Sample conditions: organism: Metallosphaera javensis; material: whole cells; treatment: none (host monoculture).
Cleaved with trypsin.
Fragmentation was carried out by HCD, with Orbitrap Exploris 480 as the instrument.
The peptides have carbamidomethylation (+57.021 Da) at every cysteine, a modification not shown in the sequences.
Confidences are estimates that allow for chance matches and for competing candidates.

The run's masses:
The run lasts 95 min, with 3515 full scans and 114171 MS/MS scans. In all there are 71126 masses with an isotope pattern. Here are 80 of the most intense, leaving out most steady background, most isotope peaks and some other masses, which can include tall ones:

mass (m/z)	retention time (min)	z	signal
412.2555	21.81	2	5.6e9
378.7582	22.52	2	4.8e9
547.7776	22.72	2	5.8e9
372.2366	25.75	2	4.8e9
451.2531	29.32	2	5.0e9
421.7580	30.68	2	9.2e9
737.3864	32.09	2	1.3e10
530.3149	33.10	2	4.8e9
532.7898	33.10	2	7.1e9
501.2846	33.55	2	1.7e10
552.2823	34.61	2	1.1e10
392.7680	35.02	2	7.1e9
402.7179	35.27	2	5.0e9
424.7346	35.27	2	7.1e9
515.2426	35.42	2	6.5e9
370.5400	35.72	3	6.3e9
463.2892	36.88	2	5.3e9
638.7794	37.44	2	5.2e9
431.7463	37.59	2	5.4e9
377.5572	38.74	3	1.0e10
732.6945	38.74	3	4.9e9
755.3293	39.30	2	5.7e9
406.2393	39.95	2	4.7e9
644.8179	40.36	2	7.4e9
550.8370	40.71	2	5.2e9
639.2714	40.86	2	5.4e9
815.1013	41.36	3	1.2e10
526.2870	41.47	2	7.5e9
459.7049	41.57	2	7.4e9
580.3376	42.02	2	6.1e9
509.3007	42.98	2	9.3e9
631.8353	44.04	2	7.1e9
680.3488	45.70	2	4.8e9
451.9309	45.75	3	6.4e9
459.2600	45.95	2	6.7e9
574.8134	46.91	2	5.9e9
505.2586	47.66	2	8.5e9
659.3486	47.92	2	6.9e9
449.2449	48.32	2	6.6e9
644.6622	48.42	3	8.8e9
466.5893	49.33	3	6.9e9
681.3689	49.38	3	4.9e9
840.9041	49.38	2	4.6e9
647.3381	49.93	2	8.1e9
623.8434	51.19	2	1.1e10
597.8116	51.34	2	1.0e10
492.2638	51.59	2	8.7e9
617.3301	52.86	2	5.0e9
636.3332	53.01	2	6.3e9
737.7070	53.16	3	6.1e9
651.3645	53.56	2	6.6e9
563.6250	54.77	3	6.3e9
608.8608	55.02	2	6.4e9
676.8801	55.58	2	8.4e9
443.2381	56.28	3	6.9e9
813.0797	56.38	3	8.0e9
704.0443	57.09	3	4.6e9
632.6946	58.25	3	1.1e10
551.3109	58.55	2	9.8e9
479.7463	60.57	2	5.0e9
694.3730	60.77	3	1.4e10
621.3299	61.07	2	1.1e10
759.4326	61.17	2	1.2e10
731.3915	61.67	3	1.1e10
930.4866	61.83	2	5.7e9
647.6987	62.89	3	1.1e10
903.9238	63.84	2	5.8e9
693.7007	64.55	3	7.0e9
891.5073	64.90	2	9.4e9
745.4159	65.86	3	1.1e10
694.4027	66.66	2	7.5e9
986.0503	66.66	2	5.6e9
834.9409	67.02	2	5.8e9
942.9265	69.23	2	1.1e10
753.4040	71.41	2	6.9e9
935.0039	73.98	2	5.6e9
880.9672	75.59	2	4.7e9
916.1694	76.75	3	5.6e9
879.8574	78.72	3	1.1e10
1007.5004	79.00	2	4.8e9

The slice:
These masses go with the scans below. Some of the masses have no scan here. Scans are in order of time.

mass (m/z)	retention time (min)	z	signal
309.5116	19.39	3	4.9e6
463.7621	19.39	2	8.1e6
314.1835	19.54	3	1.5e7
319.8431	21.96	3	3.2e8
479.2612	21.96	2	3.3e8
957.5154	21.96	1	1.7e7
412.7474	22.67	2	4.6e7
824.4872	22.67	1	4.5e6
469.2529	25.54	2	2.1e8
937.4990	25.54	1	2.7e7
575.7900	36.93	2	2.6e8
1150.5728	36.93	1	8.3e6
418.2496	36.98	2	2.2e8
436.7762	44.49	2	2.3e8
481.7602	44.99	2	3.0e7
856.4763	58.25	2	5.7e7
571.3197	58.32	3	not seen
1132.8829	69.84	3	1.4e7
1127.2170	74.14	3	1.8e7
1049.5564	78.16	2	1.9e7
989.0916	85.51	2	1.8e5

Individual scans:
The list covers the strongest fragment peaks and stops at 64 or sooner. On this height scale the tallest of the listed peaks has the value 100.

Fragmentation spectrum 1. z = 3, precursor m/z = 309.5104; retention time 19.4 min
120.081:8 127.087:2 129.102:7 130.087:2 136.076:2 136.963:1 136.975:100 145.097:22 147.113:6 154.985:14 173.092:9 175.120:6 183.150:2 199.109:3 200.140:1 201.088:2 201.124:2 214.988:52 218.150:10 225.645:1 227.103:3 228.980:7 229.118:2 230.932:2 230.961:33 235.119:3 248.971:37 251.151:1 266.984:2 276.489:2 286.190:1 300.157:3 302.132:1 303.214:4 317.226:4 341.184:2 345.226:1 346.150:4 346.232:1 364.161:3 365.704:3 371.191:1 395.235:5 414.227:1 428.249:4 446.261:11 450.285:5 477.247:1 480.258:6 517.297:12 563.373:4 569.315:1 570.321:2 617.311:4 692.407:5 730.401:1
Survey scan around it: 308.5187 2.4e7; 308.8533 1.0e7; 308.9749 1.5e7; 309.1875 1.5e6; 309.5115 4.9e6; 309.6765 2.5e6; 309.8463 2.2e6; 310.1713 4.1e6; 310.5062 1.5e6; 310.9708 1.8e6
Peak annotations: 120.081: imm F; 175.120: y1; 225.645: y3 2+; 235.119: b2; 286.190: y2-NH3; 303.214: y2; 346.150: b3-H2O; 364.161: b3; 395.235: y6 2+; 450.285: y3; 477.247: b4; 563.373: y4; 692.407: y5
Suggested sequence: HPELFKR - 0.90

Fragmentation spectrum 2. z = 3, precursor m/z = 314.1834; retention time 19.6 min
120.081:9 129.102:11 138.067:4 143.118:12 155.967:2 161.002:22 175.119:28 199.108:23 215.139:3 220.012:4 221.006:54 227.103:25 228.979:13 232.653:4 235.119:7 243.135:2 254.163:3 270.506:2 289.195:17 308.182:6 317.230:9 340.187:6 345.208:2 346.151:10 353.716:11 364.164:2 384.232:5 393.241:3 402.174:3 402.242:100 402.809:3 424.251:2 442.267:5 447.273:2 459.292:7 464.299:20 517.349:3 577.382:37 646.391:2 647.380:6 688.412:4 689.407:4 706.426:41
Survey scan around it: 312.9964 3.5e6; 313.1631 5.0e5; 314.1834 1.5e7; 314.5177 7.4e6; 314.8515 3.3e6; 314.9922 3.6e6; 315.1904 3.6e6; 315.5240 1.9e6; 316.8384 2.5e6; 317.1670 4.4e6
Relative to scan 1, the neutral mass is about 14.02 Da heavier. The peaks in common include that scan's b2, b3 and y1. Shifted by that mass, divided by the ion's charge: scan 1's y2 to 317.230, y3 to 464.299, y3 2+ to 232.653, y4 to 577.382, y5 to 706.426.
Peak annotations: 120.081: imm F; 175.119: y1; 199.108: int PE-CO; 215.139: int EL-CO; 227.103: int PE; 232.653: y3 2+; 235.119: b2; 243.135: int EL; 289.195: y4 2+; 308.182: p-H2O 3+; 317.230: y2; 340.187: int PEL; 346.151: b3-H2O; 353.716: y5 2+; 364.164: b3; 393.241: y6-H2O 2+; 402.242: y6 2+; 447.273: y3-NH3; 464.299: y3; 577.382: y4; 688.412: y5-H2O; 706.426: y5
Suggested sequence: HPELFK(+14.02)R - 0.90

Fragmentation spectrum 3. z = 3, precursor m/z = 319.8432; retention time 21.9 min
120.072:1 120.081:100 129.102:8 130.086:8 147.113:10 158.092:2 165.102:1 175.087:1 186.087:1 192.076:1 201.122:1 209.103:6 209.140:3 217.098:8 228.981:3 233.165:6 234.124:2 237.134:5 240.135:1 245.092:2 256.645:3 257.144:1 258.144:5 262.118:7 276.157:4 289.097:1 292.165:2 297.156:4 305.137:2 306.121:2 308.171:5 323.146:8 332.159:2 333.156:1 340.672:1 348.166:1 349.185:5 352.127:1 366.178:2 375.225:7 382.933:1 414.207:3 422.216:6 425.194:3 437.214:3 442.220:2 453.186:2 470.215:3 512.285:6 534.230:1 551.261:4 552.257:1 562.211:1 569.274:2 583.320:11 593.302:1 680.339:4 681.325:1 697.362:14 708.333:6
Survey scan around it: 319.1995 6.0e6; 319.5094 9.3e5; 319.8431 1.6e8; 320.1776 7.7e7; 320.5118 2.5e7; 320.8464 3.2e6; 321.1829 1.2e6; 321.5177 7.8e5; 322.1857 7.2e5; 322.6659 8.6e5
Peak annotations: 120.081: imm F; 129.102: y1-H2O; 130.086: y1-NH3; 147.113: y1; 158.092: int NA-CO; 186.087: int NA; 209.103: int AH; 209.140: int HV-CO; 233.165: a2; 234.124: int FN-CO; 237.134: int HV; 256.645: y4 2+; 258.144: y2-H2O; 262.118: int FN; 276.157: y2; 292.165: y5 2+; 308.171: int AHV; 323.146: int NAH; 333.156: int FNA; 340.672: y6-NH3 2+; 348.166: int HVE-H2O; 349.185: y6 2+; 366.178: int HVE; 375.225: y3; 414.207: y7-NH3 2+; 422.216: int NAHV; 437.214: int AHVE; 470.215: int FNAH; 512.285: y4; 583.320: y5; 680.339: y6-NH3; 697.362: y6
Suggested sequence: LFNAHVEK - 0.99

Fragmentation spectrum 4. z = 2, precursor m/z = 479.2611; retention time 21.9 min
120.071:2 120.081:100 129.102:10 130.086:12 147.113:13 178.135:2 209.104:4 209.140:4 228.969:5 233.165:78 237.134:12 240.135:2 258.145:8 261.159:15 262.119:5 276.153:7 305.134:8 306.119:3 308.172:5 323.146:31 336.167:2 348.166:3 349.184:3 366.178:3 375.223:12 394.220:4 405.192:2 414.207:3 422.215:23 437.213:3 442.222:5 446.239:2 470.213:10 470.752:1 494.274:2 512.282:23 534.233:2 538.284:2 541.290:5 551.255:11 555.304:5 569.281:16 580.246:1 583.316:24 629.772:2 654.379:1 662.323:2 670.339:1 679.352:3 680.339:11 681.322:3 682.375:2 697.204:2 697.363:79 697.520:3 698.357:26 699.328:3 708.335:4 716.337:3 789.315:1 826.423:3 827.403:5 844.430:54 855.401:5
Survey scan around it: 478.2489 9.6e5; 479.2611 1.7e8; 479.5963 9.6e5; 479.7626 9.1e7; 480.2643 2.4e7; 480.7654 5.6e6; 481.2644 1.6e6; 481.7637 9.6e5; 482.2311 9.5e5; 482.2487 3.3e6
The same neutral mass as scan 3, in a different charge state and at about the same time. The peaks in common include scan 3's y1, y2, y3, y4, y5, y6 and y6 2+.
Peak annotations: 120.081: imm F; 129.102: y1-H2O; 130.086: y1-NH3; 147.113: y1; 209.104: int AH; 209.140: int HV-CO; 233.165: a2; 237.134: int HV; 258.145: y2-H2O; 261.159: b2; 262.119: int FN; 276.153: y2; 308.172: int AHV; 323.146: int NAH; 348.166: int HVE-H2O; 349.184: y6 2+; 366.178: int HVE; 375.223: y3; 414.207: y7-NH3 2+; 422.215: int NAHV; 437.213: int AHVE; 446.239: b4; 470.213: int FNAH; 470.752: p-NH3 2+; 494.274: y4-H2O; 512.282: y4; 583.316: y5; 679.352: y6-H2O; 680.339: y6-NH3; 697.363: y6; 826.423: y7-H2O; 827.403: y7-NH3; 844.430: y7
Suggested sequence: LFNAHVEK - 0.99

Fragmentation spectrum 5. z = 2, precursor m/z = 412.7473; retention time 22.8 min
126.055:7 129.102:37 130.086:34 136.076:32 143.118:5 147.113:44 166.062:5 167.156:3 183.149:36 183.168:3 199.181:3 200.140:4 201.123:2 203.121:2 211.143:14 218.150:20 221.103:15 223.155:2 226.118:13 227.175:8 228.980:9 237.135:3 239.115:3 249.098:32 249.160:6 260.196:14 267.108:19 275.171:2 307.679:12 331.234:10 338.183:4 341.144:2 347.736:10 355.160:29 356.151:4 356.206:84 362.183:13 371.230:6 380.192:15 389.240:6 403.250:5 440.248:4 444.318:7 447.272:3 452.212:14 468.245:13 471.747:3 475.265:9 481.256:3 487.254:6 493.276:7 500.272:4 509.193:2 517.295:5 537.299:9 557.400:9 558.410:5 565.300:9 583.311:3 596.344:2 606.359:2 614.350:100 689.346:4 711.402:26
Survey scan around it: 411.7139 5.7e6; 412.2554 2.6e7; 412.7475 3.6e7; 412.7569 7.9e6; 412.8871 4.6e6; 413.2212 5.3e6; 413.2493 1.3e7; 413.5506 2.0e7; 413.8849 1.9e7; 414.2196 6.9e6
Peak annotations: 129.102: y1-H2O; 130.086: y1-NH3; 147.113: y1; 183.149: a2; 211.143: b2; 226.118: int PQ; 260.196: y2; 307.679: y5 2+; 355.160: int PQE; 356.206: y6 2+; 371.230: y3-H2O; 389.240: y3; 452.212: int PPQE; 468.245: int PQEI; 500.272: y4-NH3; 517.295: y4; 537.299: a5; 565.300: b5; 596.344: y5-H2O; 614.350: y5; 711.402: y6
Suggested sequence: LPPQEIK - 0.99
Likely interfering peptide: EHIILAK/2 at m/z 412.26, with 218.150: y2; 267.108: b2; 331.234: y3; 380.192: b3; 444.318: y4; 493.276: b4; 557.400: y5; 606.359: b5

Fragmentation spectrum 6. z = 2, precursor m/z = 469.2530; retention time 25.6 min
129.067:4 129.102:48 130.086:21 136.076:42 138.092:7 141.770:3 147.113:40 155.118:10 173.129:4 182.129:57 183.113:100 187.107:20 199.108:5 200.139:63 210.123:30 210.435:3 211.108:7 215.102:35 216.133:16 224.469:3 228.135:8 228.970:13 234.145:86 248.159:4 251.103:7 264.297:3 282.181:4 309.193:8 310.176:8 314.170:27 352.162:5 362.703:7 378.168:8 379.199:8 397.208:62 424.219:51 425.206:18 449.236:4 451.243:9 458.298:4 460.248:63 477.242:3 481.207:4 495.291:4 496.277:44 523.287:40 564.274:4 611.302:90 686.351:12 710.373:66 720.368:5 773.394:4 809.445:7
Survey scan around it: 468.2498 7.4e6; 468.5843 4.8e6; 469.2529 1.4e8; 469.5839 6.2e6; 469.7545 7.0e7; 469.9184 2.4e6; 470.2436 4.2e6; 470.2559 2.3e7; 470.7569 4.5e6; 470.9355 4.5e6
Peak annotations: 129.102: y1-H2O; 130.086: y1-NH3; 136.076: imm Y; 147.113: y1; 187.107: int VD-CO; 200.139: a2; 210.123: b2-H2O; 211.108: b2-NH3; 215.102: int VD; 216.133: y2-H2O; 228.135: b2; 234.145: y2; 251.103: int YS; 309.193: b3-H2O; 310.176: b3-NH3; 314.170: int VVD; 378.168: int DVY; 379.199: y3-H2O; 397.208: y3; 424.219: b4-H2O; 425.206: b4-NH3; 460.248: p-H2O 2+; 496.277: y4; 523.287: b5-H2O; 611.302: y5; 686.351: b6-H2O; 710.373: y6; 809.445: y7
Suggested sequence: QVVDVYSK - 0.99

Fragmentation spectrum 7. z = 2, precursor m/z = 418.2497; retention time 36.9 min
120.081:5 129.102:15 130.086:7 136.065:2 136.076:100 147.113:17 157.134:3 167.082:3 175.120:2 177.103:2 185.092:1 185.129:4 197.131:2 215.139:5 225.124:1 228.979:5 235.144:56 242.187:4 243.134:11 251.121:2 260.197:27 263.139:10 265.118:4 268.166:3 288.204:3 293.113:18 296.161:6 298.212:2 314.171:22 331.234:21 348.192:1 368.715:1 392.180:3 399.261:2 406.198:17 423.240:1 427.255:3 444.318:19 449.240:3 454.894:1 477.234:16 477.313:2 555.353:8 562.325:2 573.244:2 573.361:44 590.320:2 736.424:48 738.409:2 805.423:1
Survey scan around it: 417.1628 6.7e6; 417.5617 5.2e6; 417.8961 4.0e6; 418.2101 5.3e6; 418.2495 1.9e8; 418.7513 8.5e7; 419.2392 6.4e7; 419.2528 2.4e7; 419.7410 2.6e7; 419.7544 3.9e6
Peak annotations: 129.102: y1-H2O; 130.086: y1-NH3; 136.076: imm Y; 147.113: y1; 157.134: int LA-CO; 185.129: int LA; 215.139: int EL-CO; 225.124: int EL-H2O; 235.144: a2; 242.187: y2-H2O; 243.134: int EL; 260.197: y2; 263.139: b2; 265.118: int YE-CO; 293.113: int YE; 296.161: int ELA-H2O; 298.212: int LAL; 314.171: int ELA; 331.234: y3; 368.715: y6 2+; 392.180: b3; 406.198: int YEL; 427.255: int ELAL; 444.318: y4; 477.234: int YELA; 555.353: y5-H2O; 573.361: y5; 736.424: y6
Suggested sequence: VYELALK - 0.99

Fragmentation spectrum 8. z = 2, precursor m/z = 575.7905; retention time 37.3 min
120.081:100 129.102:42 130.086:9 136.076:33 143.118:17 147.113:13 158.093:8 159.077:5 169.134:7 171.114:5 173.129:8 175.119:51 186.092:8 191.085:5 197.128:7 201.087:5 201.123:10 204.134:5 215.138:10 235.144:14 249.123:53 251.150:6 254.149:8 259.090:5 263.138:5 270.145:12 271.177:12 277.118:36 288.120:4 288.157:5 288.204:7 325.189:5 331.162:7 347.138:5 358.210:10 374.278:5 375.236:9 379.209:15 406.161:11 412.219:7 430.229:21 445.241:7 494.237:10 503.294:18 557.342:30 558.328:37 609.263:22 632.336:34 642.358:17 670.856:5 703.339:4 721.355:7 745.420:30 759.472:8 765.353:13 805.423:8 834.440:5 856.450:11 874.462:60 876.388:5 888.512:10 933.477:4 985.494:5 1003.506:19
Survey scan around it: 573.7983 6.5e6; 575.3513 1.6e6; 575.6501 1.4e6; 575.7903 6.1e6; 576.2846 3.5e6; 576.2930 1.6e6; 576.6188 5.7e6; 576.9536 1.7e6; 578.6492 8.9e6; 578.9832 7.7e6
Peak annotations: 120.081: imm F; 158.093: y1-NH3; 173.129: int SL-CO; 175.119: y1; 201.123: int SL; 249.123: a2; 259.090: int EE; 271.177: y2-NH3; 277.118: b2; 288.204: y2; 358.210: y3-NH3; 375.236: y3; 406.161: b3; 503.294: y4; 632.336: y5; 745.420: y6; 856.450: y7-H2O; 874.462: y7; 985.494: y8-H2O; 1003.506: y8
Suggested sequence: FEEIEQSLR - 0.99

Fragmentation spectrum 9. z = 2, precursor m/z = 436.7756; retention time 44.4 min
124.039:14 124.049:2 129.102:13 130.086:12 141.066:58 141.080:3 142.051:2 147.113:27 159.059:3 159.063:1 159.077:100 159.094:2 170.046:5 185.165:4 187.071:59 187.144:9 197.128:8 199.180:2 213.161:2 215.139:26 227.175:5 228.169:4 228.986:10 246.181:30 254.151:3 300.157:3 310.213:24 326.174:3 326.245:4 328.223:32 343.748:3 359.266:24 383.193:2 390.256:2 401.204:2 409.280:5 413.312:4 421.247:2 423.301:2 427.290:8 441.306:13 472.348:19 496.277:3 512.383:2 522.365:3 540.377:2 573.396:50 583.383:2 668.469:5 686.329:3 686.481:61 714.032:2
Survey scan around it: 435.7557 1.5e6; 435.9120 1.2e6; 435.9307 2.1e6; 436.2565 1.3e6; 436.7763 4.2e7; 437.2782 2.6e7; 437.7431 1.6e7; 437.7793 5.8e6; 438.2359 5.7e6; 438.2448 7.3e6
Peak annotations: 129.102: y1-H2O; 130.086: y1-NH3; 147.113: y1; 159.077: a2; 185.165: int LV-CO; 187.071: b2; 187.144: int LT-CO; 197.128: int LT-H2O; 199.180: int LL-CO; 213.161: int LV; 215.139: int LT; 227.175: int LL; 228.169: y4-NH3 2+; 246.181: y2; 300.157: b3; 310.213: int LTL-H2O; 326.245: int LLV; 328.223: int LTL; 343.748: y6 2+; 359.266: y3; 383.193: b4-H2O; 401.204: b4; 427.290: int TLLV; 441.306: int LTLL; 472.348: y4; 496.277: b5-H2O; 573.396: y5; 668.469: y6-H2O; 686.481: y6
Suggested sequence: GELTLLVK - 0.99

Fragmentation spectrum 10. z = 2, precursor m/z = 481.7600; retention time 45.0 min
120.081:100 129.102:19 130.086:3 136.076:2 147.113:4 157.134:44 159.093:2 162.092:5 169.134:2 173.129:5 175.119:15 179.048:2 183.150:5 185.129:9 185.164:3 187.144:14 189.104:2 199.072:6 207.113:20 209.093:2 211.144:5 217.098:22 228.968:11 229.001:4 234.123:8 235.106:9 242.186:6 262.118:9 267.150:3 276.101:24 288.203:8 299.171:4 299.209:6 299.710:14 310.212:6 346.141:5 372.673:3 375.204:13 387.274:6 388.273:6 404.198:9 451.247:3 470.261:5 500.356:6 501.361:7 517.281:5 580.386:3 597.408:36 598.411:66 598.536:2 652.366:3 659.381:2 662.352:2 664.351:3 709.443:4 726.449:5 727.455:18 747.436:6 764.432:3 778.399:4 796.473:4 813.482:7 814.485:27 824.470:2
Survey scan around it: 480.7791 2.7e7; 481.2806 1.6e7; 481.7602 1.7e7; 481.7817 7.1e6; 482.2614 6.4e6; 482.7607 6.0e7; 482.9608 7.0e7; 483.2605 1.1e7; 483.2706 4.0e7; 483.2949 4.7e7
Peak annotations: 120.081: imm F; 157.134: a2; 179.048: y1; 185.129: b2; 276.101: y2; 299.171: b3; 375.204: int INF; 404.198: y3; 517.281: y4; 664.351: y5; 778.399: y6
Suggested sequence: AINFLKPC - 0.80

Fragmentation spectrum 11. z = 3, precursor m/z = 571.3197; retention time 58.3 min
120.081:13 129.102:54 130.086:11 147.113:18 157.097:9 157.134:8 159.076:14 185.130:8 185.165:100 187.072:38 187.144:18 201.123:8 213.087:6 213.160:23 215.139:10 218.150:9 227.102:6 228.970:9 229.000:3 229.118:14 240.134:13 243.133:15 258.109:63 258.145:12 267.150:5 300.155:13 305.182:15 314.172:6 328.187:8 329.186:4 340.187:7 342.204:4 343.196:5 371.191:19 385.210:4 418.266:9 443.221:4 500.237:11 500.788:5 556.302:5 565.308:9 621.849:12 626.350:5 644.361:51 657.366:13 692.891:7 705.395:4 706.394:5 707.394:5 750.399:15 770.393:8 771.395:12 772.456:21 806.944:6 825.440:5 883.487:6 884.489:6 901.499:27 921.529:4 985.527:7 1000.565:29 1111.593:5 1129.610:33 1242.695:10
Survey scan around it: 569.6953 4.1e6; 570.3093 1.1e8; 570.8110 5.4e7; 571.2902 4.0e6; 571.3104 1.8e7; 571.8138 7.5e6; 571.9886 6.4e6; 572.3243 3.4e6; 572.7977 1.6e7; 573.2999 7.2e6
Peak annotations: 129.102: y1-H2O; 130.086: y1-NH3; 147.113: y1; 157.134: int AL-CO; 159.076: int SA; 185.130: int AL; 185.165: a2; 187.072: int DA; 201.123: y2-NH3; 213.160: b2; 215.139: int LE-CO; 218.150: y2; 227.102: int PE; 229.118: int LD; 240.134: int EK-H2O; 243.133: int LE; 258.109: int DAA; 258.145: int EK; 300.155: int LDA; 305.182: y3; 314.172: y6-NH3 2+; 328.187: b3; 340.187: int PEI; 342.204: int LEV; 371.191: int LDAA; 385.210: int AALE; 418.266: y4; 500.788: y9 2+; 556.302: y10-H2O 2+; 565.308: y10 2+; 621.849: y11 2+; 626.350: y6-H2O; 644.361: y6; 657.366: y12 2+; 692.891: y13 2+; 750.399: y14 2+; 772.456: y7; 806.944: y15 2+; 883.487: y8-H2O; 884.489: y8-H2O 13C; 901.499: y8; 1000.565: y9; 1111.593: y10-H2O; 1129.610: y10; 1242.695: y11
Suggested sequence: VLDAALEVEKPEISAK - 0.99

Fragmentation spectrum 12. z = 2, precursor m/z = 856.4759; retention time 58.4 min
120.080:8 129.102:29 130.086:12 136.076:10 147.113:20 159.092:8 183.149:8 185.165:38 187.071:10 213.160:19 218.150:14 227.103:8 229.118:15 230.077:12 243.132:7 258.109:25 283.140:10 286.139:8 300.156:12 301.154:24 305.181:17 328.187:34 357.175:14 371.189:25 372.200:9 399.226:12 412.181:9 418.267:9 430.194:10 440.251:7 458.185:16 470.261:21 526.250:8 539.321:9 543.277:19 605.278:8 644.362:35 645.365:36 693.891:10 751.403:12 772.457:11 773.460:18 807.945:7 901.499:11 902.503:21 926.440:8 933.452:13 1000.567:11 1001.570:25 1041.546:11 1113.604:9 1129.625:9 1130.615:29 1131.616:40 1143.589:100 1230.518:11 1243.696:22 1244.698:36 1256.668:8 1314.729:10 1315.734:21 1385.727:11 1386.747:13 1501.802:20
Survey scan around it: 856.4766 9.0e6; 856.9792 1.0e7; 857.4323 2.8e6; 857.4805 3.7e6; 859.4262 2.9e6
The same neutral mass as scan 11, at another charge and at about the same time. The peaks in common include that scan's y1, y2, y3, y4, y6, y7, y8 and y9.
Peak annotations: 129.102: y1-H2O; 130.086: y1-NH3; 147.113: y1; 185.165: a2; 213.160: b2; 218.150: y2; 258.109: int DAA; 300.156: int LDA; 305.181: y3; 328.187: b3; 399.226: b4; 418.267: y4; 470.261: b5; 644.362: y6; 772.457: y7; 901.499: y8; 1000.567: y9
Suggested sequence: VLDAALEVEKPEISAK - 0.99

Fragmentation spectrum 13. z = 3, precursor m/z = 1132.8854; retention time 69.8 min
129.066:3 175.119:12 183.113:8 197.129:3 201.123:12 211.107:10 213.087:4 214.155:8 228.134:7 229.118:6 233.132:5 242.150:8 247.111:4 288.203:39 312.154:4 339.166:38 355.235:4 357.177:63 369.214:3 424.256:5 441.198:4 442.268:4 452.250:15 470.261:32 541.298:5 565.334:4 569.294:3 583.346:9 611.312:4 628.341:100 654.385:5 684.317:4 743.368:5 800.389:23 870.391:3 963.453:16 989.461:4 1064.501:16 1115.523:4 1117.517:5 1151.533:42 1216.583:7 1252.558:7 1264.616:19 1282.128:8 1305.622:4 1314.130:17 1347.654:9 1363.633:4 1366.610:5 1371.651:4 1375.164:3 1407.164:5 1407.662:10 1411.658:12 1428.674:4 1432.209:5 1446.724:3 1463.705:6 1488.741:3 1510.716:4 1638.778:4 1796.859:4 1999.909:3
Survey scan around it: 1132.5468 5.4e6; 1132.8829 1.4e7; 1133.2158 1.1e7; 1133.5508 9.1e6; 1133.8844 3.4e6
Peak annotations: 129.066: int GA; 175.119: y1; 201.123: a2; 211.107: b2-H2O; 213.087: int DP; 214.155: int QI-CO; 228.134: int VQ; 229.118: b2; 242.150: int QI; 247.111: int VM(+15.99); 288.203: y2; 312.154: int PDV; 339.166: b3-H2O; 355.235: int QII; 357.177: b3; 441.198: int PDVE; 442.268: a4; 452.250: b4-H2O; 470.261: b4; 565.334: b5-H2O; 569.294: int PDVEK; 583.346: b5; 611.312: y5-NH3; 628.341: y5; 654.385: b6; 684.317: int PDVEKD; 743.368: y6; 800.389: y7; 963.453: y8; 1064.501: y9; 1151.533: y10; 1264.616: y11; 1314.130: y24 2+; 1347.654: y12-CH4SO; 1411.658: y12; 1446.724: y13-CH4SO; 1463.705: y27 2+; 1510.716: y13; 1638.778: y15; 1796.859: y17
Suggested sequence: EVQIIADPDVEKDFGTGAVM(+15.99)ISTYGDPQDIR selected as M+1 - 0.99

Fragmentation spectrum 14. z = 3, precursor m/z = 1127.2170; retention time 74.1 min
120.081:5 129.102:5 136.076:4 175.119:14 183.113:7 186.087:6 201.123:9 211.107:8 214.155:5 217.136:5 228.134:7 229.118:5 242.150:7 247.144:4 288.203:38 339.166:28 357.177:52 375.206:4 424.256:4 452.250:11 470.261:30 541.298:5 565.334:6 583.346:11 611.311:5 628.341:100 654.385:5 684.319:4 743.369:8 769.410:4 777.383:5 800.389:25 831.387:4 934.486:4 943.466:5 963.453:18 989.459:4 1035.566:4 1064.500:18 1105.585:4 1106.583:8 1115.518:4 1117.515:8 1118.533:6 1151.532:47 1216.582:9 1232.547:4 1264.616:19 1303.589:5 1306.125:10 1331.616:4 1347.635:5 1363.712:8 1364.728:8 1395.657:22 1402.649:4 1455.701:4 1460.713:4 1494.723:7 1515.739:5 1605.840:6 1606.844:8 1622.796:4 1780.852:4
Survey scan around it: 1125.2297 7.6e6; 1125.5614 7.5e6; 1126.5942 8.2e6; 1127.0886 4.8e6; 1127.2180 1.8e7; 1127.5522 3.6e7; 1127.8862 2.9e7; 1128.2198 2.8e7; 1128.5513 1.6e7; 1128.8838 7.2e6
Peak annotations: 120.081: imm F; 136.076: imm Y; 175.119: y1; 201.123: a2; 211.107: b2-H2O; 214.155: int QI-CO; 228.134: int VQ; 229.118: b2; 242.150: int QI; 288.203: y2; 339.166: b3-H2O; 357.177: b3; 452.250: b4-H2O; 470.261: b4; 565.334: b5-H2O; 583.346: b5; 611.311: y5-NH3; 628.341: y5; 654.385: b6; 684.319: int PDVEKD; 743.369: y6; 769.410: b7; 800.389: y7; 943.466: b18 2+; 963.453: y8; 1064.500: y9; 1151.532: y10; 1264.616: y11; 1306.125: y24 2+; 1395.657: y12; 1455.701: y27 2+; 1494.723: y13; 1622.796: y15; 1780.852: y17
Suggested sequence: EVQIIADPDVEKDFGTGAVMISTYGDPQDIR - 0.99

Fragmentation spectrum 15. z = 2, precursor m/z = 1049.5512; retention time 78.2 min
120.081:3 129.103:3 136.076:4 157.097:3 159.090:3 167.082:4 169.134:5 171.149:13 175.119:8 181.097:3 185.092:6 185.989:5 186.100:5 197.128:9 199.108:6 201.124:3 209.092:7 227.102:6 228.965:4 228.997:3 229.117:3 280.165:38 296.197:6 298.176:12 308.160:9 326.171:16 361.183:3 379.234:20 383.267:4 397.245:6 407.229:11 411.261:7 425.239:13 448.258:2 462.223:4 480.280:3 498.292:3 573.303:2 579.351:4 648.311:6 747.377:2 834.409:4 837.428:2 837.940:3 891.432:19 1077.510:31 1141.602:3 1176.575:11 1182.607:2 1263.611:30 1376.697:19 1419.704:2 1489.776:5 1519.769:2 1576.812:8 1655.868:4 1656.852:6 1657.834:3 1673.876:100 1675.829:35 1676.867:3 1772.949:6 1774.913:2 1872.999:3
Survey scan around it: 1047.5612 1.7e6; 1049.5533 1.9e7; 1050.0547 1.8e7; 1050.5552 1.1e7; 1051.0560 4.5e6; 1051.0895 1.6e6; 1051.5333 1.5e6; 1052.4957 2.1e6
Peak annotations: 157.097: int PS-CO; 159.090: imm W; 167.082: int PS-H2O; 169.134: int PV-CO; 175.119: y1; 185.092: int PS; 197.128: int PV; 199.108: a2; 201.124: int SL; 209.092: b2-H2O; 227.102: b2; 296.197: int PVV; 298.176: a3; 308.160: b3-H2O; 326.171: b3; 361.183: y3; 397.245: a4; 407.229: b4-H2O; 411.261: int PSLL; 425.239: b4; 480.280: int PVVPS; 498.292: int PSLLS; 648.311: y5; 747.377: y6; 834.409: y7; 837.428: y15 2+; 891.432: y8; 1077.510: y9; 1176.575: y10; 1263.611: y11; 1376.697: y12; 1489.776: y13; 1576.812: y14; 1655.868: y15-H2O; 1656.852: y15-NH3; 1673.876: y15; 1772.949: y16
Suggested sequence: EPVVPSLLSVWGSVWTGER - 0.99

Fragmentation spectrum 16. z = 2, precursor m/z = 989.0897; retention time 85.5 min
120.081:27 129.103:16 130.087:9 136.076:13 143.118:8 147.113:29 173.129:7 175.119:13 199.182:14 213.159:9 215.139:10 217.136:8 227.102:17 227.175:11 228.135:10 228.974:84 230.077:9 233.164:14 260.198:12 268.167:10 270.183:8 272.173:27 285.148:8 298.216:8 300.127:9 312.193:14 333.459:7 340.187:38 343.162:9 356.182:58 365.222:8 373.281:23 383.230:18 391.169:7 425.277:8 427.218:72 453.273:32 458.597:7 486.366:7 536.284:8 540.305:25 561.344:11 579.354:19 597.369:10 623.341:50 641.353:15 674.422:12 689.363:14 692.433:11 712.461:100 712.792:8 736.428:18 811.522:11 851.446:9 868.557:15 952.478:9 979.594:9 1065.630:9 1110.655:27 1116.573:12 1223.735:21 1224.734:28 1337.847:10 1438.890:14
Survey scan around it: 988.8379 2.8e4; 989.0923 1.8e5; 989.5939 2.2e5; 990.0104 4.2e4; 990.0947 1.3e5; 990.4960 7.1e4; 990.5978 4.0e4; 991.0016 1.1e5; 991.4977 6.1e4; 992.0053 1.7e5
Peak annotations: none made
Suggested sequence: unidentified

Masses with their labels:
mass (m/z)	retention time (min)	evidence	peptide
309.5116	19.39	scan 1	HPELFKR
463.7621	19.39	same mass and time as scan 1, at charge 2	HPELFKR
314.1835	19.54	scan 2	HPELFK(+14.02)R
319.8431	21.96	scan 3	LFNAHVEK
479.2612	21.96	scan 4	LFNAHVEK
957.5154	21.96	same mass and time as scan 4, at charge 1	LFNAHVEK
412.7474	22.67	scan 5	LPPQEIK
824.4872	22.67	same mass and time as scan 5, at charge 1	LPPQEIK
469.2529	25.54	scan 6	QVVDVYSK
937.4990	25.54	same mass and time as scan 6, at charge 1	QVVDVYSK
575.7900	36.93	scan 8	FEEIEQSLR
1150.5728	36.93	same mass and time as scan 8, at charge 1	FEEIEQSLR
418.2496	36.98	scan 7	VYELALK
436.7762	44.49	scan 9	GELTLLVK
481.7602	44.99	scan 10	AINFLKPC (uncertain)
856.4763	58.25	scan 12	VLDAALEVEKPEISAK
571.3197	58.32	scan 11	VLDAALEVEKPEISAK
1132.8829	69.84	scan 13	EVQIIADPDVEKDFGTGAVM(+15.99)ISTYGDPQDIR selected as M+1
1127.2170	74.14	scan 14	EVQIIADPDVEKDFGTGAVMISTYGDPQDIR
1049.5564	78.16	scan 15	EPVVPSLLSVWGSVWTGER
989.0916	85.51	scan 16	unassigned